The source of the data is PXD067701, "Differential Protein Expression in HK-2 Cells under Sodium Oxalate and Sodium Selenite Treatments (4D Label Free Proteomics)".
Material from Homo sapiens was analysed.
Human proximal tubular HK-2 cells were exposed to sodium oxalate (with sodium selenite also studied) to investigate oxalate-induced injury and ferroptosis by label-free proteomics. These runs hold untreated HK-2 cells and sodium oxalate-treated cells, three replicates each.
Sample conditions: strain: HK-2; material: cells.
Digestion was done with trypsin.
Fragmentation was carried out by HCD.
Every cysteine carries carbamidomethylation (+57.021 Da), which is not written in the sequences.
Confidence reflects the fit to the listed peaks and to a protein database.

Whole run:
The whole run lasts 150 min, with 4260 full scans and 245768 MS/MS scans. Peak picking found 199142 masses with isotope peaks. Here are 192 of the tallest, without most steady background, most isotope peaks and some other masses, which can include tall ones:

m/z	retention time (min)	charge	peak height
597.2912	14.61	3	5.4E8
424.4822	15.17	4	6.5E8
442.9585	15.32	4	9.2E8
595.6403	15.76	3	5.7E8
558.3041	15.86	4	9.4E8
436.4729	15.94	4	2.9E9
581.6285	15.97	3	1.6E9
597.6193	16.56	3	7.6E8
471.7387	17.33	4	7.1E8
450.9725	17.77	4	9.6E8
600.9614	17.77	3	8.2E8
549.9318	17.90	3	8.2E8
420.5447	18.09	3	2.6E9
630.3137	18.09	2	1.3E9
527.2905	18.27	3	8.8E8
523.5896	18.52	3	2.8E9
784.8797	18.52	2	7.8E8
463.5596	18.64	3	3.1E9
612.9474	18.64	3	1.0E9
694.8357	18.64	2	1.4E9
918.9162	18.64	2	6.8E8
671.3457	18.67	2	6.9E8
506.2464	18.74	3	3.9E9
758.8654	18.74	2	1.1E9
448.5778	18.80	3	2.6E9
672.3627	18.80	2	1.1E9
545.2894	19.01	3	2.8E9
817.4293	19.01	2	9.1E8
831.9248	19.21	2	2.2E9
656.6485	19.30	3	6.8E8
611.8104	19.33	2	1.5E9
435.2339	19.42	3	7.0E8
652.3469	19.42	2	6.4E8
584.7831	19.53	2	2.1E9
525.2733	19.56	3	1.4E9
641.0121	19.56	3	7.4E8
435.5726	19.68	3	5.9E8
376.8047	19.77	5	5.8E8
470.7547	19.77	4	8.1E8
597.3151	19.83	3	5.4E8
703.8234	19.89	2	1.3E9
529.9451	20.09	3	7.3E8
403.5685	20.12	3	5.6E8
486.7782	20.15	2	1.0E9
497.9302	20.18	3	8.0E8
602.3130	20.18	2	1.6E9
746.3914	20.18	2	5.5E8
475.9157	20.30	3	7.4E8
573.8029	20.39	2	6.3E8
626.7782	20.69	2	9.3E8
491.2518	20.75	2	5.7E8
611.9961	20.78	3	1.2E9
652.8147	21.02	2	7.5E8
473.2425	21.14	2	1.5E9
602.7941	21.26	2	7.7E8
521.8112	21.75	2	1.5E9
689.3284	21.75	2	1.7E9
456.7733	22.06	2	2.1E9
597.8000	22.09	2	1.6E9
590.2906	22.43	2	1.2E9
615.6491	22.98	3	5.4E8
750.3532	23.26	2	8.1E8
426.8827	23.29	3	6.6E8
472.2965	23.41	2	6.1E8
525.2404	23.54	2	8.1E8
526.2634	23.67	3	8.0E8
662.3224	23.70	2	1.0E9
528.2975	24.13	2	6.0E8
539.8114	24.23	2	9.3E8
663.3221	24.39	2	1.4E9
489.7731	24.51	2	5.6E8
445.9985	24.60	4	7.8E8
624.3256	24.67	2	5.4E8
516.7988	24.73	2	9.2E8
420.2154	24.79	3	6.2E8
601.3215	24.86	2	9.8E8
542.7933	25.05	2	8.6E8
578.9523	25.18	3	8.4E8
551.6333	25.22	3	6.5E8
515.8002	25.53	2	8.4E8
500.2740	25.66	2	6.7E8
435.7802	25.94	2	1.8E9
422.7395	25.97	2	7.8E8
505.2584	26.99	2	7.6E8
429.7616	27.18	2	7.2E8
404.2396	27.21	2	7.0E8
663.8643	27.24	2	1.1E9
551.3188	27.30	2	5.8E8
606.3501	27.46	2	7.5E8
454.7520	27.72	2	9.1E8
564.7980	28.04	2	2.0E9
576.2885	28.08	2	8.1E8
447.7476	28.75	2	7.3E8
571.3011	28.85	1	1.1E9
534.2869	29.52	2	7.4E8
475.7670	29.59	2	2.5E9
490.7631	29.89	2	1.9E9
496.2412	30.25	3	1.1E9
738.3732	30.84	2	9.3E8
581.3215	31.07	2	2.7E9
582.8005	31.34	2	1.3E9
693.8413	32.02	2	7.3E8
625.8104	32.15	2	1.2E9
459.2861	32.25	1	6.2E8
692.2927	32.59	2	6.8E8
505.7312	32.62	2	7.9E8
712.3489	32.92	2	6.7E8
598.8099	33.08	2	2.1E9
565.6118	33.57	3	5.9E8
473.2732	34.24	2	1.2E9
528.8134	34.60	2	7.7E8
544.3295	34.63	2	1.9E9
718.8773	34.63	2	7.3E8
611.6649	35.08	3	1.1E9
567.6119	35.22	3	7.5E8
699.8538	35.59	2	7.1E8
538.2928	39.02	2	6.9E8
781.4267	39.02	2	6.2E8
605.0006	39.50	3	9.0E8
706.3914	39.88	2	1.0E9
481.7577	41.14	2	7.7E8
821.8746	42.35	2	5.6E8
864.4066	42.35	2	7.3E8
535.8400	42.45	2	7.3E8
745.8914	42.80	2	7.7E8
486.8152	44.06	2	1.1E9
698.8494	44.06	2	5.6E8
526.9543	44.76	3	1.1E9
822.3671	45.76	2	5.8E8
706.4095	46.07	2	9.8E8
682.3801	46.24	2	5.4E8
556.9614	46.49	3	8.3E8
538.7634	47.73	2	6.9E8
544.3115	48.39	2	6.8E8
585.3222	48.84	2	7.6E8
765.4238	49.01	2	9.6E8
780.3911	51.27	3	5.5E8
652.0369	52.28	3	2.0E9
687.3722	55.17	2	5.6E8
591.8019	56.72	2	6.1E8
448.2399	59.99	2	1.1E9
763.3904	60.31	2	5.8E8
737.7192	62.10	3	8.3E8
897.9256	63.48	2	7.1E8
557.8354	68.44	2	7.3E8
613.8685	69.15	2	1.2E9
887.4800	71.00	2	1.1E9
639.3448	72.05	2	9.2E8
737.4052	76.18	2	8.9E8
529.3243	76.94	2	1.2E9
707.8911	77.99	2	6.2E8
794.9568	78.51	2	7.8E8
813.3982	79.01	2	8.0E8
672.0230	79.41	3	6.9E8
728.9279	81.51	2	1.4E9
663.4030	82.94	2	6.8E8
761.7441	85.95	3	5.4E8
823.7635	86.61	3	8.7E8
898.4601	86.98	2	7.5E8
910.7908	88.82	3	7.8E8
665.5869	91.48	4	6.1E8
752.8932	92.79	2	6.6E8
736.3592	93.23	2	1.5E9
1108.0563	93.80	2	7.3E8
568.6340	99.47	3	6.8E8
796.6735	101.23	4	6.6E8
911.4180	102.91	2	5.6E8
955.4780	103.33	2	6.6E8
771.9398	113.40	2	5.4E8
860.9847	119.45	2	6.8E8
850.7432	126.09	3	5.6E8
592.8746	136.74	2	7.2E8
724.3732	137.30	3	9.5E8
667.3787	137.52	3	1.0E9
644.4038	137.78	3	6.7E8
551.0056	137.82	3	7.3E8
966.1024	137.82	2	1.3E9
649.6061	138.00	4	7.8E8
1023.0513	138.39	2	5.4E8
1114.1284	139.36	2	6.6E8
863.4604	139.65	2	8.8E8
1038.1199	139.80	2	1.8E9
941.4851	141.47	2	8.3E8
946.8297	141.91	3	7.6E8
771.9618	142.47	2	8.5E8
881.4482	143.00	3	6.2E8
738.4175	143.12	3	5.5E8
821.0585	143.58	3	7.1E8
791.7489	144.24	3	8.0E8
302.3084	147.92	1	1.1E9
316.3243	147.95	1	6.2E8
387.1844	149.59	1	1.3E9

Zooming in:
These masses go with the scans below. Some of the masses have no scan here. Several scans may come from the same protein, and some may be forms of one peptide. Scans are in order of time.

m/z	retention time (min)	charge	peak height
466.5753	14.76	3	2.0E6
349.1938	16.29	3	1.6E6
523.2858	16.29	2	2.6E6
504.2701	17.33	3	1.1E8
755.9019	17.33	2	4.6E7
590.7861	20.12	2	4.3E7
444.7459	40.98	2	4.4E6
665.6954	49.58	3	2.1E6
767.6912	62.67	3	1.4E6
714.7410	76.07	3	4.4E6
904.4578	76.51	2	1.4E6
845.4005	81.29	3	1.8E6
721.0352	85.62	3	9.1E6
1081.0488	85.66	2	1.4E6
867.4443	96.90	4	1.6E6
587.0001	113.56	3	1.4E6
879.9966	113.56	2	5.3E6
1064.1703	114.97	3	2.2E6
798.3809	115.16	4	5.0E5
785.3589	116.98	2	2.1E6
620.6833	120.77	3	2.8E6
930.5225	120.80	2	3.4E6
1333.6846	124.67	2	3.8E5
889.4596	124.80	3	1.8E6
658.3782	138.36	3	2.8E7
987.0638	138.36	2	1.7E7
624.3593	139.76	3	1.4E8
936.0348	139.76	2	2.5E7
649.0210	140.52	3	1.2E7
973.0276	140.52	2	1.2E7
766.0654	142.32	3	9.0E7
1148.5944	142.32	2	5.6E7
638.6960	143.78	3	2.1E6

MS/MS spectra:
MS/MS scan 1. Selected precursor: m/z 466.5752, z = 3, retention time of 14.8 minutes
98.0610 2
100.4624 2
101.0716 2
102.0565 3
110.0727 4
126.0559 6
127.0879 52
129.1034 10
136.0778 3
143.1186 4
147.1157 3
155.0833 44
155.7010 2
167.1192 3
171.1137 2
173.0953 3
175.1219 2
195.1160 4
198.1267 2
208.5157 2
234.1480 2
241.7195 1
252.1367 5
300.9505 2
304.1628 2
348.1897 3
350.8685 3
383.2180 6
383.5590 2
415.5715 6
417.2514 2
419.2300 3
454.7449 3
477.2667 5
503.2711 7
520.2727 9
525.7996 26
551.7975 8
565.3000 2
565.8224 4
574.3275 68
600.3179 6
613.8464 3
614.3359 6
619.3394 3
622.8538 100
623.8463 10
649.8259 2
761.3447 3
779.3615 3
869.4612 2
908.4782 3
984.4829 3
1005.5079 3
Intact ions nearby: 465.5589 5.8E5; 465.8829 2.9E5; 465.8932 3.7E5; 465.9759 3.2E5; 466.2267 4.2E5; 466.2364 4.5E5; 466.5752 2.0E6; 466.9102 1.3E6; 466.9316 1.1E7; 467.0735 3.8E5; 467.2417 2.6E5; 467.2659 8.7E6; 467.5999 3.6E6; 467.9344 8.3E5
Identified fragments:
147.1157	y1 +K
234.1480	y2 +S
348.1897	y3 +N
419.2300	y4 +A
520.2727	y5 +T
619.3394	y6 +V
869.4612	y8 +YS
984.4829	y9 +D
649.8259	y12^2 +ADK
171.1137	b2 +VA
779.3615	b7
129.1034	y1-H2O
761.3447	b7-H2O
143.1186	a2
136.0778	imm. Y
Peptide: VADKDYSVTANSK
Confidence: 90%

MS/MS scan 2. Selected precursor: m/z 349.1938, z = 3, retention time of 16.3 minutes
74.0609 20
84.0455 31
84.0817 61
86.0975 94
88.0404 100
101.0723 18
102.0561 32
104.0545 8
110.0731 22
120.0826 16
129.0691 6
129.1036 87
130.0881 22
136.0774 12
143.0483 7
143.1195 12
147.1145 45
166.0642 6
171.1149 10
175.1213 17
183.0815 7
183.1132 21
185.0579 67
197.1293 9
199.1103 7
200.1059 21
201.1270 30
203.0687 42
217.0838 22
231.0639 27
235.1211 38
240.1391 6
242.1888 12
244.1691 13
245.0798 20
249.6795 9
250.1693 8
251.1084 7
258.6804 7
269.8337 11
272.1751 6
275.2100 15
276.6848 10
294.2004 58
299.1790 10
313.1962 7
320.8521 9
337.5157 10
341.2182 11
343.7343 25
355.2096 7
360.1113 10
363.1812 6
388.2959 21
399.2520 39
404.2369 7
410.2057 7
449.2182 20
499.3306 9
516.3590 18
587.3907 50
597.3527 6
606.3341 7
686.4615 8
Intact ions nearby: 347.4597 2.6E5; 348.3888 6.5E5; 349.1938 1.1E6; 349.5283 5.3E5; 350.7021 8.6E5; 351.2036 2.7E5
Identified fragments:
147.1145	y1 +K
74.0609	y1^2
275.2100	y2 +K
388.2959	y3 +L
516.3590	y4 +Q
258.6804	y4^2
587.3907	y5 +A
294.2004	y5^2
686.4615	y6 +V
343.7343	y6^2
231.0639	b2 +DD
360.1113	b3 +E
129.1036	y1-H2O
130.0881	y1-NH3
499.3306	y4-NH3
250.1693	y4-NH3^2
399.2520	y7-H2O^2
88.0404	a1
203.0687	a2
143.1195	internal VA-CO
171.1149	internal VA
200.1059	internal AQ
217.0838	internal DE-CO
242.1888	internal LK
245.0798	internal DE
84.0455	imm. E-H2O
84.0817	imm. K-NH3
86.0975	imm. L/I
101.0723	imm. Q
102.0561	imm. E
Peptide: DDEVAQLKK
Confidence: 99%

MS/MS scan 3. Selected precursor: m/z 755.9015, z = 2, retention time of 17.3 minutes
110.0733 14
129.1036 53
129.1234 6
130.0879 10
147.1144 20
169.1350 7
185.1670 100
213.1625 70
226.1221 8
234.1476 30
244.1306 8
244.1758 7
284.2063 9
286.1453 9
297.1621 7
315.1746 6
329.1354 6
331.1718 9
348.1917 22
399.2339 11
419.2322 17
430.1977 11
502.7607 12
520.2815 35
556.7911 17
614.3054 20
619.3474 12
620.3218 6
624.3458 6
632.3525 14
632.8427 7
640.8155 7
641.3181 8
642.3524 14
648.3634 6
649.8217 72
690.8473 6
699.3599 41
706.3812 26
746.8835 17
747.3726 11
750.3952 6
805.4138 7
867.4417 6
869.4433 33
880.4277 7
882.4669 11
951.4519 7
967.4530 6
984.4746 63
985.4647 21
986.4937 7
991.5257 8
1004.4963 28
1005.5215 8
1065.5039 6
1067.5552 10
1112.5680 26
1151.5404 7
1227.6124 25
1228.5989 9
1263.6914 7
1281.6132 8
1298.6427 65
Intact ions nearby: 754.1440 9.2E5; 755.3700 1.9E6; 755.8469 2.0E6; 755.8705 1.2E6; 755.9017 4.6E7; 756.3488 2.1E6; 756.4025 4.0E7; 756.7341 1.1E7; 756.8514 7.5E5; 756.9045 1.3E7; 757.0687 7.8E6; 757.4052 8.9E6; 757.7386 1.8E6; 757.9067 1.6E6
Relative to scan 1, this peptide measures about 113.08 Da heavier. Recurring here: scan 1's y2, y3, y4, y5, y6, y8, y9 and y12^2.
Identified fragments:
147.1144	y1 +K
234.1476	y2 +S
348.1917	y3 +N
419.2322	y4 +A
520.2815	y5 +T
619.3474	y6 +V
706.3812	y7 +S
869.4433	y8 +Y
984.4746	y9 +D
1112.5680	y10 +K
556.7911	y10^2
1227.6124	y11 +D
614.3054	y11^2
1298.6427	y12 +A
649.8217	y12^2
699.3599	y13^2 +V
213.1625	b2 +IV
399.2339	b4 +AD
642.3524	b6 +KD
805.4138	b7 +Y
991.5257	b9 +SV
129.1036	y1-H2O
130.0879	y1-NH3
967.4530	y9-NH3
1281.6132	y12-NH3
640.8155	y12-H2O^2
641.3181	y12-NH3^2
690.8473	y13-NH3^2
624.3458	b6-H2O
185.1670	a2
746.8835	precursor-H2O^2
747.3726	precursor-NH3^2
244.1306	internal DK
286.1453	internal VAD
430.1977	internal ADKD
Peptide: IVADKDYSVTANSK
Confidence: 99%

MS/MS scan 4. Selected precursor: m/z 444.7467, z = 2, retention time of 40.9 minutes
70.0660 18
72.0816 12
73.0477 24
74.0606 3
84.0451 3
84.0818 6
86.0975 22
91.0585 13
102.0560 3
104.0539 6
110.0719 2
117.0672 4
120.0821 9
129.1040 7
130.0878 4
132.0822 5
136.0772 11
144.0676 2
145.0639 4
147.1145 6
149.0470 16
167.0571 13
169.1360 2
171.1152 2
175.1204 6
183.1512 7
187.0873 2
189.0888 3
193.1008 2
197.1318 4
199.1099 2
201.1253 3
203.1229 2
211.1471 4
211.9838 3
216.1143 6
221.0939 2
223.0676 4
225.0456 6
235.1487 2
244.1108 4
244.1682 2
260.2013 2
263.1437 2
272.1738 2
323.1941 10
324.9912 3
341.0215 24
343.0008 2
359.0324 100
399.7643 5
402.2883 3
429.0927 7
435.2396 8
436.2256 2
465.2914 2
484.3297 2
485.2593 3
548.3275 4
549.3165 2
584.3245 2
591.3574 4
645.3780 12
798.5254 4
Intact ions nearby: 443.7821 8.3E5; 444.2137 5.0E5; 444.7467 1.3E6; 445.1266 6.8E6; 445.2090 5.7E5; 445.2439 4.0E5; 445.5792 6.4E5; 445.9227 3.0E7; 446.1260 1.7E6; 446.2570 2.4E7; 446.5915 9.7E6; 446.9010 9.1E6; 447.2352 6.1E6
Identified fragments:
175.1204	y1 +R
272.1738	y2 +P
435.2396	y3 +Y
548.3275	y4 +I
645.3780	y5 +P
323.1941	y5^2
244.1108	b2 +GW
216.1143	a2
436.2256	precursor-NH3^2
70.0660	imm. P
86.0975	imm. L/I
136.0772	imm. Y
Peptide: GWPIYPR
Confidence: 75%

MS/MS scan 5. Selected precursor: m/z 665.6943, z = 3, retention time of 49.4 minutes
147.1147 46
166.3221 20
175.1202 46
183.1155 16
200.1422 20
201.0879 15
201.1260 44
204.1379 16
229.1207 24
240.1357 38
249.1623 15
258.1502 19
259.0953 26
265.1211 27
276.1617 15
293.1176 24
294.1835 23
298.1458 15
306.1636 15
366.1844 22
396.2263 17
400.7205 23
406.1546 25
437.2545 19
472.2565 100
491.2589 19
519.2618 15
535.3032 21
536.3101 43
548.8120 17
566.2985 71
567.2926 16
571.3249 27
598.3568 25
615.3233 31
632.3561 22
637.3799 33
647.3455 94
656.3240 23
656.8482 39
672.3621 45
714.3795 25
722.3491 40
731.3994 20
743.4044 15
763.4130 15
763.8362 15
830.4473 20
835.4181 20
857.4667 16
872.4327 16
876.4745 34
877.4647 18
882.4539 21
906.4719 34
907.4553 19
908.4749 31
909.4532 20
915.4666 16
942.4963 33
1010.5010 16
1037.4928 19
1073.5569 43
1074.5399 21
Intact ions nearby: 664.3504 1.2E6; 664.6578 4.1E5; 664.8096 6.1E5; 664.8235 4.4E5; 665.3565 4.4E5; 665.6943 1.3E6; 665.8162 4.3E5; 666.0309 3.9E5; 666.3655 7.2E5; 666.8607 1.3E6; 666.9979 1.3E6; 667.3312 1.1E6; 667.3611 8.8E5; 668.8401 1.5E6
Identified fragments:
147.1147	y1 +K
472.2565	y4 +PNN
571.3249	y5 +V
672.3621	y6 +T
743.4044	y7 +A
872.4327	y8 +E
598.3568	b5
396.2263	b3-H2O
Peptide: EK[+43.0058]LIAPVAEEEATVPNNK
Confidence: 35%

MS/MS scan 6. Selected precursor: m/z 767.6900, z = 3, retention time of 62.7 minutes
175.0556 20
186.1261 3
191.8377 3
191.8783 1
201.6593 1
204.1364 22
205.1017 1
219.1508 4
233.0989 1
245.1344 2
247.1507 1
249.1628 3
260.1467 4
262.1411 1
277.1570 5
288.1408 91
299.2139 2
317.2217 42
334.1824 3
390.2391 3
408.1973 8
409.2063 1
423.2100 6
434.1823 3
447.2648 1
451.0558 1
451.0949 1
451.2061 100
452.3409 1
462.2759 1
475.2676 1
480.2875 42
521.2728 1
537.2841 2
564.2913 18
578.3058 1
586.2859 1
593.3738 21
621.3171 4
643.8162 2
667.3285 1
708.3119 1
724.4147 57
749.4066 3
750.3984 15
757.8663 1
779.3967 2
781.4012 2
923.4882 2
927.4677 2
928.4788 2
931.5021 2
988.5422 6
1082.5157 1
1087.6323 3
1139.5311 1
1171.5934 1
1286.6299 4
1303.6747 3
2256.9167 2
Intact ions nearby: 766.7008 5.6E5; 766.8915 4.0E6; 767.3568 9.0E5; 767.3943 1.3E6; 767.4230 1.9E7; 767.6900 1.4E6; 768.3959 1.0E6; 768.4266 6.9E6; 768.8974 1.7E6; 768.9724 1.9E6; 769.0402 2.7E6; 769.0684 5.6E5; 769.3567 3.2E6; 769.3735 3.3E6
Identified fragments: none
Peptide: none found

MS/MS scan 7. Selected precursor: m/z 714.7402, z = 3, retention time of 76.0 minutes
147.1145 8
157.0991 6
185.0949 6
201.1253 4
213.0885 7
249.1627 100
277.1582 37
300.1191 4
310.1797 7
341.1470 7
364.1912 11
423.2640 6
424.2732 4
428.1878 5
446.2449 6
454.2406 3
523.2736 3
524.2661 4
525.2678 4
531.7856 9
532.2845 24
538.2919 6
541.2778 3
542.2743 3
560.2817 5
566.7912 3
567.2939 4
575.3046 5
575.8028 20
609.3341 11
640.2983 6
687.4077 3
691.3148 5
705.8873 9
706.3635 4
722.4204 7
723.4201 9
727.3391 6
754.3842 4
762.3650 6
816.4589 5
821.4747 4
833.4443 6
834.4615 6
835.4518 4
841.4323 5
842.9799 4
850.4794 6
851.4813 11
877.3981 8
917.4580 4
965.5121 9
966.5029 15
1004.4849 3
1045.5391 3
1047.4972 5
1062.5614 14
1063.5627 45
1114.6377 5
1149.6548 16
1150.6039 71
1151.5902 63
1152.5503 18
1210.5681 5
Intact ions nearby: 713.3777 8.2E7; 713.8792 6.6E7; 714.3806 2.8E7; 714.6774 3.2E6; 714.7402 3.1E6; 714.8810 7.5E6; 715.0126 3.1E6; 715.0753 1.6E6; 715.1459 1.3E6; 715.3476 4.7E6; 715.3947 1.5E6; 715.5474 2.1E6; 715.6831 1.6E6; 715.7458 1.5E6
Identified fragments: none
Peptide: no reliable match

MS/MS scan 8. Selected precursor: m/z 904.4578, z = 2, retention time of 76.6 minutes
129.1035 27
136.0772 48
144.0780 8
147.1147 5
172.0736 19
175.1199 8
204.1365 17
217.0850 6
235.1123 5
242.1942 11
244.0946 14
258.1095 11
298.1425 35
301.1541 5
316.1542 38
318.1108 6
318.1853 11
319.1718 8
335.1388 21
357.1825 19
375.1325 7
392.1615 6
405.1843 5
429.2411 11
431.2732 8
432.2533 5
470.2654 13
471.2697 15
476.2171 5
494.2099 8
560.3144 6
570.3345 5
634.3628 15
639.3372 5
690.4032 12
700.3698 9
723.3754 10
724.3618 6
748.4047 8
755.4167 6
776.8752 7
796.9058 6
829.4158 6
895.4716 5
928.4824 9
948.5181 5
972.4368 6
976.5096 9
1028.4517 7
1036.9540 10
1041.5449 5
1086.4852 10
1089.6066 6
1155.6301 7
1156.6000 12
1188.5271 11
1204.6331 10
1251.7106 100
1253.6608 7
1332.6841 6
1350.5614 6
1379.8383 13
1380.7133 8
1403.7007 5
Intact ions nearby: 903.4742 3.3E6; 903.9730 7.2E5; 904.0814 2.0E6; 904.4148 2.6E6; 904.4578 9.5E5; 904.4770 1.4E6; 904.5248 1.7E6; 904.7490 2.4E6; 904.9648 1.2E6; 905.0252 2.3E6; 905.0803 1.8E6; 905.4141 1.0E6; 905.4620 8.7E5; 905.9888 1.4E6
Identified fragments:
147.1147	y1 +K
634.3628	y6
748.4047	y7 +N
976.5096	y9 +DI
1089.6066	y10 +I
1204.6331	y11 +D
1332.6841	y12 +Q
1403.7007	y13 +A
258.1095	b3 +AAD
405.1843	b4 +F
476.2171	b5 +A
129.1035	y1-H2O
136.0772	imm. Y
Peptide: AADFAQDIDINPGAVYK
Confidence: 99%

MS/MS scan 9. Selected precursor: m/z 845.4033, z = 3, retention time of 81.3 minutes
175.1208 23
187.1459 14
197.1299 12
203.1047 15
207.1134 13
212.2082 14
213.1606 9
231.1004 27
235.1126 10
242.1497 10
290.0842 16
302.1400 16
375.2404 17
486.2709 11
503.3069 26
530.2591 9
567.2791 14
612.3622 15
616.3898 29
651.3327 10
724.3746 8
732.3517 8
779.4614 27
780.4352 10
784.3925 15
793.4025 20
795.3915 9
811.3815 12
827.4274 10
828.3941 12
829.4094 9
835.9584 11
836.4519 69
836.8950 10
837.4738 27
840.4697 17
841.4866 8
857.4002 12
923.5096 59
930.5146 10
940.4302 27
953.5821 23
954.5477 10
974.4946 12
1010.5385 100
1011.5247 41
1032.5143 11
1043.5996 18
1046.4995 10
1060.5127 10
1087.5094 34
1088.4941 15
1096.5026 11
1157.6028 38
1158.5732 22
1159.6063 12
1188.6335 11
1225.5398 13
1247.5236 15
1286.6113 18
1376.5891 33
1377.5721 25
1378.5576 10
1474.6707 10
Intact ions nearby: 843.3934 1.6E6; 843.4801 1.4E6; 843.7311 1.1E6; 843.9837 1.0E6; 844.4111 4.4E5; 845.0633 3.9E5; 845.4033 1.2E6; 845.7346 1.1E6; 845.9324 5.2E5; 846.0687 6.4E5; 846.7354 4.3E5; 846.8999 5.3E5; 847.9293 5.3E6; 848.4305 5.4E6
Identified fragments:
175.1208	y1 +R
375.2404	y3 +SI
503.3069	y4 +Q
616.3898	y5 +I
779.4614	y6 +Y
836.4519	y7 +G
923.5096	y8 +S
1010.5385	y9 +S
1157.6028	y10 +F
231.1004	b2 +TE
302.1400	b3 +A
811.3815	b7
940.4302	b8 +E
1087.5094	b9 +F
1247.5236	b10 +C
1376.5891	b11 +E
486.2709	y4-NH3
203.1047	a2
207.1134	internal FS-CO
213.1606	internal VL
235.1126	internal FS
290.0842	internal CE
Peptide: TEAVLHCEFCEFSSGYIQSIR picked at isotope +1
Confidence: 99%

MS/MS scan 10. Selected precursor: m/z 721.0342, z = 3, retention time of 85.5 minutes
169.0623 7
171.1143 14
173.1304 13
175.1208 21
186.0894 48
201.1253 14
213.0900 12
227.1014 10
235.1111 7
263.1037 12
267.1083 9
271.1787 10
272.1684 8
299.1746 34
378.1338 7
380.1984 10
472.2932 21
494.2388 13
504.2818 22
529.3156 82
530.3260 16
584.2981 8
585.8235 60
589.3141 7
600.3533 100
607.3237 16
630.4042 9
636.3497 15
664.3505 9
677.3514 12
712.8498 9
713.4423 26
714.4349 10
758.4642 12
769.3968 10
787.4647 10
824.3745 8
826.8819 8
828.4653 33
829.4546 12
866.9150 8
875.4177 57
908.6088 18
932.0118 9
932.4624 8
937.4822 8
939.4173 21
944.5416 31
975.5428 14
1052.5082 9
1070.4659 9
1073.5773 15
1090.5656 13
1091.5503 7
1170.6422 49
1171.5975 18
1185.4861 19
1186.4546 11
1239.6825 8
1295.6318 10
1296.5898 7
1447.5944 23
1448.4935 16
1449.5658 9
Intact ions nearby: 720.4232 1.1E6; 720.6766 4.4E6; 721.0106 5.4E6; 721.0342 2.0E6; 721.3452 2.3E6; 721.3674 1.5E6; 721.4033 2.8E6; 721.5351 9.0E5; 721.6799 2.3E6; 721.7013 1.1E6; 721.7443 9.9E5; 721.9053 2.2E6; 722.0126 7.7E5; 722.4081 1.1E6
Identified fragments:
175.1208	y1 +R
677.3514	y5
937.4822	y7 +FI
1052.5082	y8 +D
1295.6318	y10 +NE
826.8819	y13^2 +DIE
875.4177	y14^2 +P
186.0894	b2 +AN
299.1746	b3 +I
866.9150	y14-NH3^2
169.0623	b2-NH3
607.3237	b6-NH3
1091.5503	b10-H2O
271.1787	a3
Peptide: ANILPDIENEDFIKDCVR
Confidence: 90%

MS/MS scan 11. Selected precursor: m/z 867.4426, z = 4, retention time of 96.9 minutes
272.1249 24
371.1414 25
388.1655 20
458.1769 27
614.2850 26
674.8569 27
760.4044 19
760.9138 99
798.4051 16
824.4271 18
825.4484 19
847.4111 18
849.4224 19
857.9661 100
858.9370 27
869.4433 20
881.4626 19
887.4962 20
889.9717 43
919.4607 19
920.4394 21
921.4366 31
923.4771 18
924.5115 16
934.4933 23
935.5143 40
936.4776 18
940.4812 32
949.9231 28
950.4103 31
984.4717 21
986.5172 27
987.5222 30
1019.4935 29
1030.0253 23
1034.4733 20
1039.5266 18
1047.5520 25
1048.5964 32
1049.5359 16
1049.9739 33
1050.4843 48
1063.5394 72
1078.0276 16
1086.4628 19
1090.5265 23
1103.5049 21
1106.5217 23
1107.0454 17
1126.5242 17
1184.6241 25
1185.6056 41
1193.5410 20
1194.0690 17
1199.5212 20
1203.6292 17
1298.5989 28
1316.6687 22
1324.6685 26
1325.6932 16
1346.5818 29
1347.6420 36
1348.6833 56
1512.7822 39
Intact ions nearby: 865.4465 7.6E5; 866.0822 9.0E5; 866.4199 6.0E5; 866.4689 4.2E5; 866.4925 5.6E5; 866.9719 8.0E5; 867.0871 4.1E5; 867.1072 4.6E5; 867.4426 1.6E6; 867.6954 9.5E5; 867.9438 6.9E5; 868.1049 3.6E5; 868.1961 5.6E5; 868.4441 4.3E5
Identified fragments:
869.4433	y8
984.4717	y9 +D
889.9717	y16^2
940.4812	y17^2 +T
1199.5212	b11
1346.5818	b12 +F
1063.5394	b19^2
881.4626	y16-NH3^2
1090.5265	b20-NH3^2
Peptide: GEMMDLQHGSLFLQTPKIVADK[+43.0058]DYSVTANSK
Confidence: 35%

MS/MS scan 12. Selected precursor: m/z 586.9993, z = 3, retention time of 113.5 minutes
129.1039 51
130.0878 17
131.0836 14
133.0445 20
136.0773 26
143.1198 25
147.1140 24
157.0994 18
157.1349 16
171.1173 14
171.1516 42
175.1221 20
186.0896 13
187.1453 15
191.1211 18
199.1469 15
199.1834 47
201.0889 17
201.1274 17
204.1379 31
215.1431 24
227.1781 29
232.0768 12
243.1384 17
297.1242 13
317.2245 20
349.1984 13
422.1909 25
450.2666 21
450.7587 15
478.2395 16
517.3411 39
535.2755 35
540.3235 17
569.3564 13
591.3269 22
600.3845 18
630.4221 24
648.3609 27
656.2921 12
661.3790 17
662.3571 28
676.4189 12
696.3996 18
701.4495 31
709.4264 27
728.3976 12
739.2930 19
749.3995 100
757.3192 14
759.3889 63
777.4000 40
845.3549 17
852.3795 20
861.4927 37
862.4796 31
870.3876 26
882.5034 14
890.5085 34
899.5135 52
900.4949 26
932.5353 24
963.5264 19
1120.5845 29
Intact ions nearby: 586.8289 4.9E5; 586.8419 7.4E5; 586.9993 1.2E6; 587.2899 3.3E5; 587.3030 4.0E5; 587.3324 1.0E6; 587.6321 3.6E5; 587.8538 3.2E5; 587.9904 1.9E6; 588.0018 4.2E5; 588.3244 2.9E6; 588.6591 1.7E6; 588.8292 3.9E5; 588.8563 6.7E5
Identified fragments:
147.1140	y1 +K
204.1379	y2 +G
317.2245	y3 +L
517.3411	y5 +SI
630.4221	y6 +I
701.4495	y7 +A
861.4927	y8 +C
932.5353	y9 +A
1120.5845	y11 +GM
199.1469	b2 +VV
540.3235	b6
696.3996	b8 +VG
129.1039	y1-H2O
130.0878	y1-NH3
171.1516	a2
133.0445	imm. C(cam)
Peptide: VVGVGQVGMACAISILGK
Confidence: 99%

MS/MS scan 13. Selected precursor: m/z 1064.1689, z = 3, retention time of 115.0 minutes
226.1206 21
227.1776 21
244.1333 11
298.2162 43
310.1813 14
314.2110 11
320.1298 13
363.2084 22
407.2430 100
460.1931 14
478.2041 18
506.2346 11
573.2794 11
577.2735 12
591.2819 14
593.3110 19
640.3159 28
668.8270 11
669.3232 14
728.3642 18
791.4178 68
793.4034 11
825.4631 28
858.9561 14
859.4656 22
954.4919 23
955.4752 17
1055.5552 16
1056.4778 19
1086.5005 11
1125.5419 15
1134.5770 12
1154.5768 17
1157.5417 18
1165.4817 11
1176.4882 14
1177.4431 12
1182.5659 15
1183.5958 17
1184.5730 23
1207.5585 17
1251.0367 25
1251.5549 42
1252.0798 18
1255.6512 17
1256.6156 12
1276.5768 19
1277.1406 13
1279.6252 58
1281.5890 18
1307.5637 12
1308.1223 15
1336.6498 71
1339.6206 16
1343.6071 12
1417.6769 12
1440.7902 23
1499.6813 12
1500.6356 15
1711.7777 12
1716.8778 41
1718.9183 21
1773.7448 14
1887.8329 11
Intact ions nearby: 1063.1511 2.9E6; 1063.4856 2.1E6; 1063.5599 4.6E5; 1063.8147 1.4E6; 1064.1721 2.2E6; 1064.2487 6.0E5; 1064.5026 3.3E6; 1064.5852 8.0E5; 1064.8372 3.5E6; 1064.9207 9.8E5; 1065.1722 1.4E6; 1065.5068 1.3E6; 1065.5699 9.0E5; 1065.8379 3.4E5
Identified fragments:
310.1813	y2 +YK
593.3110	y4 +WP
791.4178	y6 +PT
954.4919	y7 +Y
1125.5419	y9 +GN
1182.5659	y10 +G
1279.6252	y11 +P
640.3159	y11^2
1336.6498	y12 +G
668.8270	y12^2
1499.6813	y13 +Y
1773.7448	y15 +CN
1207.5585	y21^2
1251.0367	y22^2 +S
244.1333	b3 +VSG
506.2346	b5 +FD
577.2735	b6 +A
1157.5417	b12
1417.6769	b14 +FI
226.1206	b3-H2O
320.1298	internal GFD
669.3232	y12^2 13C
Peptide: VSGFDALSN[+0.9840]GAHFICNYGPGGNYPTWPYK
Confidence: 55%
Could also be: VSGFDALSNGAHFICN[+0.9840]YGPGGNYPTWPYK [10%]
These differ only in where the modification sits.

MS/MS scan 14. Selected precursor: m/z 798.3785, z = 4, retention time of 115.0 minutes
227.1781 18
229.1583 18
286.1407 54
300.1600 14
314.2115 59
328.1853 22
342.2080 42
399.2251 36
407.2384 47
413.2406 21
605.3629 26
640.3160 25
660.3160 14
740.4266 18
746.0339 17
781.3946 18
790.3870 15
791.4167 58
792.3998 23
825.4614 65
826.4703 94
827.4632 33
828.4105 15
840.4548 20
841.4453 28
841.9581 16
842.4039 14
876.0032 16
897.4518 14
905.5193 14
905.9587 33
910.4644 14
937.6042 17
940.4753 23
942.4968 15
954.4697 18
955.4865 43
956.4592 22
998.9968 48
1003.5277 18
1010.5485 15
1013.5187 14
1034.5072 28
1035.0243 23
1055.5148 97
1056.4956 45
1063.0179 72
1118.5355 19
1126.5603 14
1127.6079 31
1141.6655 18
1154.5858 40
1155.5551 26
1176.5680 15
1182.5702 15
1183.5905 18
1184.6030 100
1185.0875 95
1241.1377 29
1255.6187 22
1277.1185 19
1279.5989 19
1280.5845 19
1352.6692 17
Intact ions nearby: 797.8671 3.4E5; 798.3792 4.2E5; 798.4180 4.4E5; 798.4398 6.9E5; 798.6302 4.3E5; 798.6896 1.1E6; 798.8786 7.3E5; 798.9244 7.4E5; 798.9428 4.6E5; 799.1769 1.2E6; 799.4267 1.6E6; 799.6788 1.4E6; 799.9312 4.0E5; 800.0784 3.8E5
Identified fragments:
791.4167	y6
1182.5702	y10
640.3160	y11^2 +P
660.3160	y12-NH3^2
Peptide: VSGFDALSN[+0.9840]GAHFICNYGPGGNYPTWPYK
Confidence: 30%
Could also be: VSGFDALSNGAHFICNYGPGGNYPTWPYK picked at isotope +1 [20%]; VSGFDALSNGAHFICN[+0.9840]YGPGGNYPTWPYK [5%]
Either deamidation, or the instrument picked a heavier isotope.

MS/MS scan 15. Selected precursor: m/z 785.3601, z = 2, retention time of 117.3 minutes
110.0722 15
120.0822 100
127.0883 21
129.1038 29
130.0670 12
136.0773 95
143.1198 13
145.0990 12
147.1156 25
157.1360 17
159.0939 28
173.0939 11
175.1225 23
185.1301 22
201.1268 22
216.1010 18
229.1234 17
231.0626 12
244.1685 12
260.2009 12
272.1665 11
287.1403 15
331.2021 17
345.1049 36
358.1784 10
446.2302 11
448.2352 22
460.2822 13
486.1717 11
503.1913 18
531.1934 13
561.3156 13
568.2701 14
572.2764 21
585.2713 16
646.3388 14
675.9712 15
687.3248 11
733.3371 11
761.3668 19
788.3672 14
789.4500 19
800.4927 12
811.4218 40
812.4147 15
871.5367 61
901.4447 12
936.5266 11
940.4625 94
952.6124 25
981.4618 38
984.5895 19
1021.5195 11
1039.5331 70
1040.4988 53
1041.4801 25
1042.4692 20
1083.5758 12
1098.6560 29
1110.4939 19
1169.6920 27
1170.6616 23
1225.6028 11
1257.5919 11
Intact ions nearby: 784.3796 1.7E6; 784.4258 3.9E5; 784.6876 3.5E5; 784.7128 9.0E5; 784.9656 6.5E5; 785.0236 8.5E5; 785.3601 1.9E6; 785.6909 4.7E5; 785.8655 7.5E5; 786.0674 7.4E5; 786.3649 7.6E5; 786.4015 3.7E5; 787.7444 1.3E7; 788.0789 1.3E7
Identified fragments:
175.1225	y1 +R
448.2352	y3 +SW
561.3156	y4 +L
811.4218	y6 +SY
940.4625	y7 +E
1039.5331	y8 +V
1225.6028	y9 +W
231.0626	b2 +DD
345.1049	b3 +N
531.1934	b4 +W
1021.5195	y8-H2O
503.1913	a4
136.0773	imm. Y
159.0939	imm. W
Peptide: DDNWVESYLSWR
Confidence: 99%

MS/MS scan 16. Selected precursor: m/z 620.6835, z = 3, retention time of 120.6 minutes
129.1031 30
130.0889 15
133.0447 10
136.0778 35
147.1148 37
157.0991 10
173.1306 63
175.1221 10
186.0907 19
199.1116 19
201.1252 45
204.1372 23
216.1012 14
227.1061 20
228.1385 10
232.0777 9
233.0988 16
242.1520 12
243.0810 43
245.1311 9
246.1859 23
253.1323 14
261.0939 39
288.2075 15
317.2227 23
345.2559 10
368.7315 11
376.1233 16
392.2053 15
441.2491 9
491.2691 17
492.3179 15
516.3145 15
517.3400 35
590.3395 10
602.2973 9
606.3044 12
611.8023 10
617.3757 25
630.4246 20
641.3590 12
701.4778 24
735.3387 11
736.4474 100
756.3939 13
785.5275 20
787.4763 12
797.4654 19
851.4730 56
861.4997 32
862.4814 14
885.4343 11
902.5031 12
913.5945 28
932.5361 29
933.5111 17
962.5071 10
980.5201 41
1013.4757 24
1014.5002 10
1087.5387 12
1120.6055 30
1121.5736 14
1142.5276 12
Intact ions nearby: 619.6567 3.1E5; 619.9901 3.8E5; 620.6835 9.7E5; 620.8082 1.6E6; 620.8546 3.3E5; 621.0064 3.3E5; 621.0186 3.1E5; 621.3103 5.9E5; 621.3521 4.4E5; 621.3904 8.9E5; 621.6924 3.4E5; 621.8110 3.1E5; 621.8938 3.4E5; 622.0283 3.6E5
Compared with scan 12, this peptide measures about 101.05 Da heavier. The peaks in common include that scan's y1, y2, y3, y5, y6, y8, y9 and y11. Moved by the same mass: that scan's b8 to 797.4654 (b9 here).
Identified fragments:
147.1148	y1 +K
204.1372	y2 +G
317.2227	y3 +L
517.3400	y5 +SI
630.4246	y6 +I
701.4778	y7 +A
861.4997	y8 +C
932.5361	y9 +A
1120.6055	y11 +GM
201.1252	b2 +TV
641.3590	b7
797.4654	b9 +VG
129.1031	y1-H2O
130.0889	y1-NH3
173.1306	a2
133.0447	imm. C(cam)
Peptide: TVVGVGQVGMACAISILGK
Confidence: 99%

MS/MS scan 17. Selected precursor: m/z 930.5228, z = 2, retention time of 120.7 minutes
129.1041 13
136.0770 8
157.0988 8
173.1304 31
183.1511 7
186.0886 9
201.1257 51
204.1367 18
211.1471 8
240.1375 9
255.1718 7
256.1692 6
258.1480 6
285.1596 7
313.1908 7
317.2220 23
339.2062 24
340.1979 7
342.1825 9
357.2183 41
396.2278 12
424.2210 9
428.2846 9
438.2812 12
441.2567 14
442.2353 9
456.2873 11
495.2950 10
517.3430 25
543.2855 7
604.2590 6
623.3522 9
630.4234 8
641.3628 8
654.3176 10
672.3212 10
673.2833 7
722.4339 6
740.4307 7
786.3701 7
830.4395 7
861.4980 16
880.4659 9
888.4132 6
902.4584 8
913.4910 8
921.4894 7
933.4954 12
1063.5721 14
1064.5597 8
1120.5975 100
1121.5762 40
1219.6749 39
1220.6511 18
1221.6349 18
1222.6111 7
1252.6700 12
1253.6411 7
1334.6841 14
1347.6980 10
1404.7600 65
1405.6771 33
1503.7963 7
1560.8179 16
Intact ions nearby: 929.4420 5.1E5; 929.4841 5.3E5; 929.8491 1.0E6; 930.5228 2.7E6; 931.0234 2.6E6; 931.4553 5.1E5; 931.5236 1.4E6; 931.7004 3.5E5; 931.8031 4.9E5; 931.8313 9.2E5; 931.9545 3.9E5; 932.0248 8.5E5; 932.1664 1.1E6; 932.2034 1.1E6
Same neutral mass as scan 16, in a different charge state and at about the same time. The peaks in common include scan 16's b2, b7, y2, y3, y5, y6, y8 and y11.
Identified fragments:
204.1367	y2 +GK
317.2220	y3 +L
517.3430	y5 +SI
630.4234	y6 +I
861.4980	y8 +CA
1063.5721	y10 +MA
1120.5975	y11 +G
1219.6749	y12 +V
1347.6980	y13 +Q
1404.7600	y14 +G
1503.7963	y15 +V
1560.8179	y16 +G
830.4395	y17^2 +V
201.1257	b2 +TV
357.2183	b4 +VG
456.2873	b5 +V
641.3628	b7 +GQ
740.4307	b8 +V
129.1041	y1-H2O
339.2062	b4-H2O
438.2812	b5-H2O
495.2950	b6-H2O
623.3522	b7-H2O
722.4339	b8-H2O
173.1304	a2
921.4894	precursor-H2O^2
157.0988	internal VG
186.0886	internal GQ
256.1692	internal VVG
285.1596	internal VGQ
313.1908	internal VGVG
342.1825	internal GVGQ
Peptide: TVVGVGQVGMACAISILGK
Confidence: 99%

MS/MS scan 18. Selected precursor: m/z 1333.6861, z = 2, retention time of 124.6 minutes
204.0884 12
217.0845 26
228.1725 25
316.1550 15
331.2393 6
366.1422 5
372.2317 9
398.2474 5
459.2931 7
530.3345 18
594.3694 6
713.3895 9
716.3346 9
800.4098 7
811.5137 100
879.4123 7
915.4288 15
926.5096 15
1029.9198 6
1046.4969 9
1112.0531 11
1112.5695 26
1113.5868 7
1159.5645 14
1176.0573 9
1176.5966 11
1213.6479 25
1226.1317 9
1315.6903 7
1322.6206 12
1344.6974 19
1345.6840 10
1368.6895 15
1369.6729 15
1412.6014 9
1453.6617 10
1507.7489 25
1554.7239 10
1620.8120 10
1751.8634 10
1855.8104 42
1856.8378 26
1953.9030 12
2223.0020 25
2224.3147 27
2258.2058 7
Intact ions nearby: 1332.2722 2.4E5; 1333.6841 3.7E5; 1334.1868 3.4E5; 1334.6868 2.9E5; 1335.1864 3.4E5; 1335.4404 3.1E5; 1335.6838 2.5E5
Identified fragments:
331.2393	y3 +IAK
459.2931	y4 +Q
530.3345	y5 +A
811.5137	y8 +PAL
1213.6479	y11 +TWD
1344.6974	y12 +M
1507.7489	y13 +Y
1751.8634	y15 +ML
1112.0531	y20^2
217.0845	b2 +SE
316.1550	b3 +V
713.3895	b7
800.4098	b8 +S
915.4288	b9 +D
1046.4969	b10 +M
1159.5645	b11 +L
1322.6206	b12 +Y
1453.6617	b13 +M
1554.7239	b14 +T
1855.8104	b16 +WD
228.1725	internal VK
Peptide: SEVKPTASDMLYMTWDPALAQIAK
Confidence: 99%

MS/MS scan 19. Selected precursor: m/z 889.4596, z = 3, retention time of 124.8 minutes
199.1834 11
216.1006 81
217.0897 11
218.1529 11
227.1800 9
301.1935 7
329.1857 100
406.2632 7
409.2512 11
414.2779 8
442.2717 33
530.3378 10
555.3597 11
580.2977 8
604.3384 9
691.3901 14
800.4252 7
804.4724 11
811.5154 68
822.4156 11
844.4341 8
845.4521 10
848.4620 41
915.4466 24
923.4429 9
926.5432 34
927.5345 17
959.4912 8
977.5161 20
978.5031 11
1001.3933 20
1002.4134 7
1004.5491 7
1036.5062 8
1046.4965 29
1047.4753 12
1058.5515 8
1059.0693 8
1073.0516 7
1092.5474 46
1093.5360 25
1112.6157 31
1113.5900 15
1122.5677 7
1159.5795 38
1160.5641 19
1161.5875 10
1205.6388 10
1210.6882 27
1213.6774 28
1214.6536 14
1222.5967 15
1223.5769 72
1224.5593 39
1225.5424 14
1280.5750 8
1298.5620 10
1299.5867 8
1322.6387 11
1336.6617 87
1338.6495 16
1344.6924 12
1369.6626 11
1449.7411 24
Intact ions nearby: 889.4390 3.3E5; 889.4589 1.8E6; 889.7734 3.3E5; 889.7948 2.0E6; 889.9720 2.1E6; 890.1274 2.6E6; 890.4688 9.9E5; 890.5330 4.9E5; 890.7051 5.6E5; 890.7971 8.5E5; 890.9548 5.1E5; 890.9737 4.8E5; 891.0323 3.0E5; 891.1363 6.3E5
The same neutral mass as scan 18, at another charge and at about the same time. The peaks in common include scan 18's b8, b9, b10, b11, b12, y5 and y8.
Identified fragments:
218.1529	y2 +AK
530.3378	y5 +AQI
811.5154	y8 +PAL
406.2632	y8^2
926.5432	y9 +D
1112.6157	y10 +W
1213.6774	y11 +T
800.4252	b8
915.4466	b9 +D
1046.4965	b10 +M
1159.5795	b11 +L
580.2977	b11^2
1322.6387	b12 +Y
442.2717	y4-NH3
Peptide: SEVKPTASDMLYMTWDPALAQIAK
Confidence: 90%
Apparently also in the isolation window: AVDMTCHGEPSLYNSLSIAMQTLK/3 at m/z 889.44, with y6 691.3901, y7 804.4724, b9 1001.3933, b12 1298.5620

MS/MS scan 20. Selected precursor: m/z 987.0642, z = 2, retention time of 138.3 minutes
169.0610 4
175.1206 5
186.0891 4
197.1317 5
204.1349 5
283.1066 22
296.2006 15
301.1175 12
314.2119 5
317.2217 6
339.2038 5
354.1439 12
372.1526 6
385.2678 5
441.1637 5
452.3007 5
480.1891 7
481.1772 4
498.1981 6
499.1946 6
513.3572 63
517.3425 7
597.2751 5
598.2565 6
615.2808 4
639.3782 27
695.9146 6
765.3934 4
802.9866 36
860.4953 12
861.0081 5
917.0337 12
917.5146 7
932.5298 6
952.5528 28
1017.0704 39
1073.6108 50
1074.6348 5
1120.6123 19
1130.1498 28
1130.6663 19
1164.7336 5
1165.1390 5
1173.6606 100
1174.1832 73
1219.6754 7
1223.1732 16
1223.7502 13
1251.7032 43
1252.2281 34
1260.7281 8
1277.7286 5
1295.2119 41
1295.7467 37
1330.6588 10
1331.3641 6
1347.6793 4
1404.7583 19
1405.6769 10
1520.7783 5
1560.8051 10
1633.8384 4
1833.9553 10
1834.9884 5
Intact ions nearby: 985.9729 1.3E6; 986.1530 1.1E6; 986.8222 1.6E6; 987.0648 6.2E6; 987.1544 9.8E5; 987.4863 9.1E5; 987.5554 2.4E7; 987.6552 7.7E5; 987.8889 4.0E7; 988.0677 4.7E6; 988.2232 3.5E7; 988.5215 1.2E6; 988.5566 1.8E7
Against scan 17, the neutral mass is about 113.08 Da heavier. Shared peaks include that scan's y2, y3, y5, y11, y12, y14 and y16. Shifted by that mass: scan 17's b2 to 314.2119 (b3 here).
Identified fragments:
204.1349	y2 +GK
317.2217	y3 +L
517.3425	y5 +SI
932.5298	y9
1120.6123	y11 +GM
1219.6754	y12 +V
1404.7583	y14 +GQ
1560.8051	y16 +GV
314.2119	b3 +ITV
197.1317	b2-H2O
296.2006	b3-H2O
452.3007	b5-H2O
Peptide: ITVVGVGQVGMACAISILGK
Confidence: 90%

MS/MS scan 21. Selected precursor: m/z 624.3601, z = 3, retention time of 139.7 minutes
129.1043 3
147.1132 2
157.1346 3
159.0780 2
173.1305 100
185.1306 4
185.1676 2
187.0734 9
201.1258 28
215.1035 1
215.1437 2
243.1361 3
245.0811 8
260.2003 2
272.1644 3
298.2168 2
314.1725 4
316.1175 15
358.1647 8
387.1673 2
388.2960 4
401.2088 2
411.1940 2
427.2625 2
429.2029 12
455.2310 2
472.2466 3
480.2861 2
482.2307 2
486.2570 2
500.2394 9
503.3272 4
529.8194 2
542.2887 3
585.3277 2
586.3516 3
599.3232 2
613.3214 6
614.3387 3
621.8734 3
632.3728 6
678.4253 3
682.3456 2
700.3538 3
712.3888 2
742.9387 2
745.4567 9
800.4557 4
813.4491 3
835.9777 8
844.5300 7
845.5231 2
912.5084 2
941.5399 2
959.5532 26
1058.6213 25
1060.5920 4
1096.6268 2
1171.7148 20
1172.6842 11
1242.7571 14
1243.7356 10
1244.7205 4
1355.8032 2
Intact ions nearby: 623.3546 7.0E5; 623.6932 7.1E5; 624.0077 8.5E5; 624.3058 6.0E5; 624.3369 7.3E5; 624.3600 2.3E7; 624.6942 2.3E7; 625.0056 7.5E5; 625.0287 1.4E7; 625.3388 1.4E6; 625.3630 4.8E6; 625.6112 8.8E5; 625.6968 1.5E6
Identified fragments:
147.1132	y1 +K
260.2003	y2 +L
388.2960	y3 +K
503.3272	y4 +D
632.3728	y5 +E
745.4567	y6 +L
844.5300	y7 +V
959.5532	y8 +D
480.2861	y8^2
1058.6213	y9 +V
529.8194	y9^2
1171.7148	y10 +L
586.3516	y10^2
1242.7571	y11 +A
621.8734	y11^2
1355.8032	y12 +L
678.4253	y12^2
742.9387	y13^2 +E
800.4557	y14^2 +D
835.9777	y15^2 +A
201.1258	b2 +SL
272.1644	b3 +A
700.3538	b7
813.4491	b8 +L
912.5084	b9 +V
129.1043	y1-H2O
941.5399	y8-H2O
682.3456	b7-H2O
173.1305	a2
157.1346	internal LA-CO
159.0780	internal AD-CO
185.1306	internal LA
187.0734	internal AD
215.1035	internal VD
215.1437	internal EL-CO
243.1361	internal EL
245.0811	internal DE
298.2168	internal LAL
314.1725	internal ELA
316.1175	internal ADE
358.1647	internal DEL
427.2625	internal ELAL
429.2029	internal LADE
Peptide: SLADELALVDVLEDKLK
Confidence: 99%

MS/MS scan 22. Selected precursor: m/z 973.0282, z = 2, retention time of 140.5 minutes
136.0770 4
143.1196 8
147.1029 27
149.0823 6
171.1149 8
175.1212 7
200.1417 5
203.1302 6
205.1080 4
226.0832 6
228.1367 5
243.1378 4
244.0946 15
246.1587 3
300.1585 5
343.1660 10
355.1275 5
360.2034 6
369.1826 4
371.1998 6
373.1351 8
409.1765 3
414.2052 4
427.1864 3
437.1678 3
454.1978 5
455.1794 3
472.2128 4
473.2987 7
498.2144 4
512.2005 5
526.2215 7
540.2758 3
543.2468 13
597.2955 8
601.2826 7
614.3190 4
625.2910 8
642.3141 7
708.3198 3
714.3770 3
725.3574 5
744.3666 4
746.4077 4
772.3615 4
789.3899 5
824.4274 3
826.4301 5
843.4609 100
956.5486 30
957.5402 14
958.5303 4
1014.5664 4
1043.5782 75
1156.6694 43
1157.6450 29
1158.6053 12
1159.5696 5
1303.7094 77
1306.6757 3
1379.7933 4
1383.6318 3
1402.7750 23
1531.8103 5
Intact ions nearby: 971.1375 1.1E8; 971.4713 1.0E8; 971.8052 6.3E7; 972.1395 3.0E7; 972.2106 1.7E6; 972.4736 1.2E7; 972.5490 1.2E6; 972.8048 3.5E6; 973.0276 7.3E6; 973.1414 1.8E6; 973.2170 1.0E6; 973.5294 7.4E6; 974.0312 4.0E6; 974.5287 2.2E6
Identified fragments:
175.1212	y1 +R
246.1587	y2 +A
360.2034	y3 +N
746.4077	y6 +CIL
843.4609	y7 +P
956.5486	y8 +L
1043.5782	y9 +S
1156.6694	y10 +L
171.1149	b2 +GI
300.1585	b3 +E
414.2052	b4 +N
543.2468	b5 +E
642.3141	b6 +V
789.3899	b7 +F
826.4301	y7-NH3
526.2215	b5-NH3
625.2910	b6-NH3
772.3615	b7-NH3
143.1196	a2
614.3190	a6
200.1417	internal LN-CO
226.0832	internal EN-H2O
228.1367	internal LN
243.1378	internal IE
244.0946	internal EN
343.1660	internal NEV
472.2128	internal ENEV
Peptide: GIENEVFLSLPCILNAR
Confidence: 99%

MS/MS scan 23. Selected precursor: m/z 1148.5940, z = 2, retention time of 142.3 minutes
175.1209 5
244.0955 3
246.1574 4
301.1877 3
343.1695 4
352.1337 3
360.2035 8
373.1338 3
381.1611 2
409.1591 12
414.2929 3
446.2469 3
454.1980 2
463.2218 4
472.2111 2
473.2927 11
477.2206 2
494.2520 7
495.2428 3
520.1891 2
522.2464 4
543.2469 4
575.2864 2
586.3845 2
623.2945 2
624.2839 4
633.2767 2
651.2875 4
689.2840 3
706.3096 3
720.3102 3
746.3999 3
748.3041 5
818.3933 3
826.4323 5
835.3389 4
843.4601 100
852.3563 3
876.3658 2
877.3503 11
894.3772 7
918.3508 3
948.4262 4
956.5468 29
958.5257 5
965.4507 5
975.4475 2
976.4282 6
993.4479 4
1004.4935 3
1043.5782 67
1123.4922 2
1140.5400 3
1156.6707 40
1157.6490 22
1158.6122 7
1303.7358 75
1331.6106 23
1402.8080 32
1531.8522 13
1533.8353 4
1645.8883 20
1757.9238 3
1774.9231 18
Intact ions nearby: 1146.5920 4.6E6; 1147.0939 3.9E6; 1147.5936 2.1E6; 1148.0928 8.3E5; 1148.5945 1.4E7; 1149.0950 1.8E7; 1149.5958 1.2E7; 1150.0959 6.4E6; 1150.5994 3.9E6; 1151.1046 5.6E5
Against scan 22, this peptide measures about 351.13 Da heavier. Recurring here: scan 22's y1, y2, y3, y6, y7, y8, y9 and y10. Moved by the same mass: that scan's b2 to 522.2464 (b5 here), b3 to 651.2875 (b6 here), b5 to 894.3772 (b8 here), b6 to 993.4479 (b9 here).
Identified fragments:
175.1209	y1 +R
246.1574	y2 +A
360.2035	y3 +N
473.2927	y4 +L
746.3999	y6 +CI
843.4601	y7 +P
956.5468	y8 +L
1043.5782	y9 +S
1156.6707	y10 +L
1303.7358	y11 +F
1402.8080	y12 +V
1531.8522	y13 +E
1645.8883	y14 +N
1774.9231	y15 +E
352.1337	b3 +GMY
409.1591	b4 +G
522.2464	b5 +I
651.2875	b6 +E
894.3772	b8 +NE
993.4479	b9 +V
826.4323	y7-NH3
1757.9238	y15-NH3
633.2767	b6-H2O
748.3041	b7-NH3
876.3658	b8-H2O
877.3503	b8-NH3
975.4475	b9-H2O
976.4282	b9-NH3
1123.4922	b10-NH3
381.1611	a4
494.2520	a5
623.2945	a6
965.4507	a9
244.0955	internal EN
463.2218	internal YGIE
472.2111	internal ENEV
Peptide: GMYGIENEVFLSLPCILNAR
Confidence: 99%

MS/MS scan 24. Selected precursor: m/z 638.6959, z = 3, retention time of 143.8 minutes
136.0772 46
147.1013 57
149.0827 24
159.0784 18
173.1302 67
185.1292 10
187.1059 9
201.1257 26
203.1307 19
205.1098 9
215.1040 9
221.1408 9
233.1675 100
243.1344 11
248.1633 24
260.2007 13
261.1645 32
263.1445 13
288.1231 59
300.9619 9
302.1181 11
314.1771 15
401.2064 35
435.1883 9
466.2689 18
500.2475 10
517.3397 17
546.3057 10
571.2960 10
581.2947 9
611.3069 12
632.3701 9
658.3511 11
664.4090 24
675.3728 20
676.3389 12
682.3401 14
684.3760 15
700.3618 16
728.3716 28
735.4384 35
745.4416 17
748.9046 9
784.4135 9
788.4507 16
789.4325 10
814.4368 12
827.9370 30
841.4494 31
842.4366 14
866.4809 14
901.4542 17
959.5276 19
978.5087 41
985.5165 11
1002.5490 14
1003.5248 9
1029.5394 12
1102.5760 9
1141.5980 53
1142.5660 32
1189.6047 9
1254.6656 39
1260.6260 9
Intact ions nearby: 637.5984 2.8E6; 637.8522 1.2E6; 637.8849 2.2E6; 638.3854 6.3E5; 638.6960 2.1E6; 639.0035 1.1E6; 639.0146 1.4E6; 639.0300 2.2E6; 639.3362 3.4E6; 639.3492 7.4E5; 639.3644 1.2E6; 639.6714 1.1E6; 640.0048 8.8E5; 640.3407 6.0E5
Identified fragments:
260.2007	y2 +LK
675.3728	y5 +EDK[+43.0058]
788.4507	y6 +L
1002.5490	y8 +DV
201.1257	b2 +SL
700.3618	b7
827.9370	b15^2
658.3511	y5-NH3
985.5165	y8-NH3
611.3069	b6-H2O
682.3401	b7-H2O
173.1302	a2
Peptide: SLADELALVDVLEDK[+43.0058]LK
Confidence: 25%
Could also be: SLADELALVDVLEDKLK[+43.0058] [10%]
These differ only in where the modification sits.

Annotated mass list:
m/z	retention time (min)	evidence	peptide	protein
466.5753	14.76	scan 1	VADKDYSVTANSK	LDHB
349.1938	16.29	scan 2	DDEVAQLKK	LDHB
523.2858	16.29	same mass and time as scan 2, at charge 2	DDEVAQLKK	LDHB
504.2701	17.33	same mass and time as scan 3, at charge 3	IVADKDYSVTANSK	LDHB
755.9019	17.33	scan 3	IVADKDYSVTANSK	LDHB
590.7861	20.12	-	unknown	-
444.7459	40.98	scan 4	GWPIYPR (uncertain)	GLIPR1, if the peptide is right
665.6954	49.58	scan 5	EK[+43.0058]LIAPVAEEEATVPNNK (only a guess)	LDHB, if the peptide is right
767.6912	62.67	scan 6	unknown	-
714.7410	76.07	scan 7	unknown	-
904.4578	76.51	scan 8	AADFAQDIDINPGAVYK	ZNF462
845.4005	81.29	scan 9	TEAVLHCEFCEFSSGYIQSIR picked at isotope +1	ZNF462
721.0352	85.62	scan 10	ANILPDIENEDFIKDCVR	GLIPR1
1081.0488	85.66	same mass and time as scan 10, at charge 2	ANILPDIENEDFIKDCVR	GLIPR1
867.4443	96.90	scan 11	GEMMDLQHGSLFLQTPKIVADK[+43.0058]DYSVTANSK (only a guess)	LDHB, if the peptide is right
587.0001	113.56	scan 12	VVGVGQVGMACAISILGK	LDHB
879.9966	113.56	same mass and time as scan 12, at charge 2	VVGVGQVGMACAISILGK	LDHB
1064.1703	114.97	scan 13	VSGFDALSN[+0.9840]GAHFICNYGPGGNYPTWPYK (uncertain)	GLIPR1, if the peptide is right
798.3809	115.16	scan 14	VSGFDALSN[+0.9840]GAHFICNYGPGGNYPTWPYK (only a guess)	GLIPR1, if the peptide is right
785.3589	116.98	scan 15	DDNWVESYLSWR	MOSPD2
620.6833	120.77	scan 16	TVVGVGQVGMACAISILGK	LDHB
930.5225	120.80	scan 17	TVVGVGQVGMACAISILGK	LDHB
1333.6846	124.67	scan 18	SEVKPTASDMLYMTWDPALAQIAK	GLIPR1
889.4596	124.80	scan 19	SEVKPTASDMLYMTWDPALAQIAK	GLIPR1
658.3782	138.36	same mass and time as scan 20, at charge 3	ITVVGVGQVGMACAISILGK	LDHB
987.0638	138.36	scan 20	ITVVGVGQVGMACAISILGK	LDHB
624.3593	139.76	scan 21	SLADELALVDVLEDKLK	LDHB
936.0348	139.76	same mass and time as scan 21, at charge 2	SLADELALVDVLEDKLK	LDHB
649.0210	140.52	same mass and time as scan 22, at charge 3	GIENEVFLSLPCILNAR	LDHB
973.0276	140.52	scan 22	GIENEVFLSLPCILNAR	LDHB
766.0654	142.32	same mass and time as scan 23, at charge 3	GMYGIENEVFLSLPCILNAR	LDHB
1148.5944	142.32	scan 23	GMYGIENEVFLSLPCILNAR	LDHB
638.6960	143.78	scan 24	SLADELALVDVLEDK[+43.0058]LK (only a guess)	LDHB, if the peptide is right

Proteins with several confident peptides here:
- Scans 1, 2, 3, 12, 16, 17, 20, 21, 22 and 23: 9 peptides of L-lactate dehydrogenase B chain (LDHB, P07195). These scans cover residues 24-60, 78-91, 280-299 and 311-319 of its 334 residues. Scans 5, 11 and 24 may belong here too.
- Scans 8 and 9: 2 peptides of Zinc finger protein 462 (ZNF462, Q96JM2). These scans cover residues 1500-1516 and 2187-2207 of its 2506 residues.
- Scans 10, 18 and 19: 2 peptides of Glioma pathogenesis-related protein 1 (GLIPR1, P48060). These scans cover residues 22-39 and 46-69 of its 266 residues. Scans 4, 13 and 14 may belong here too.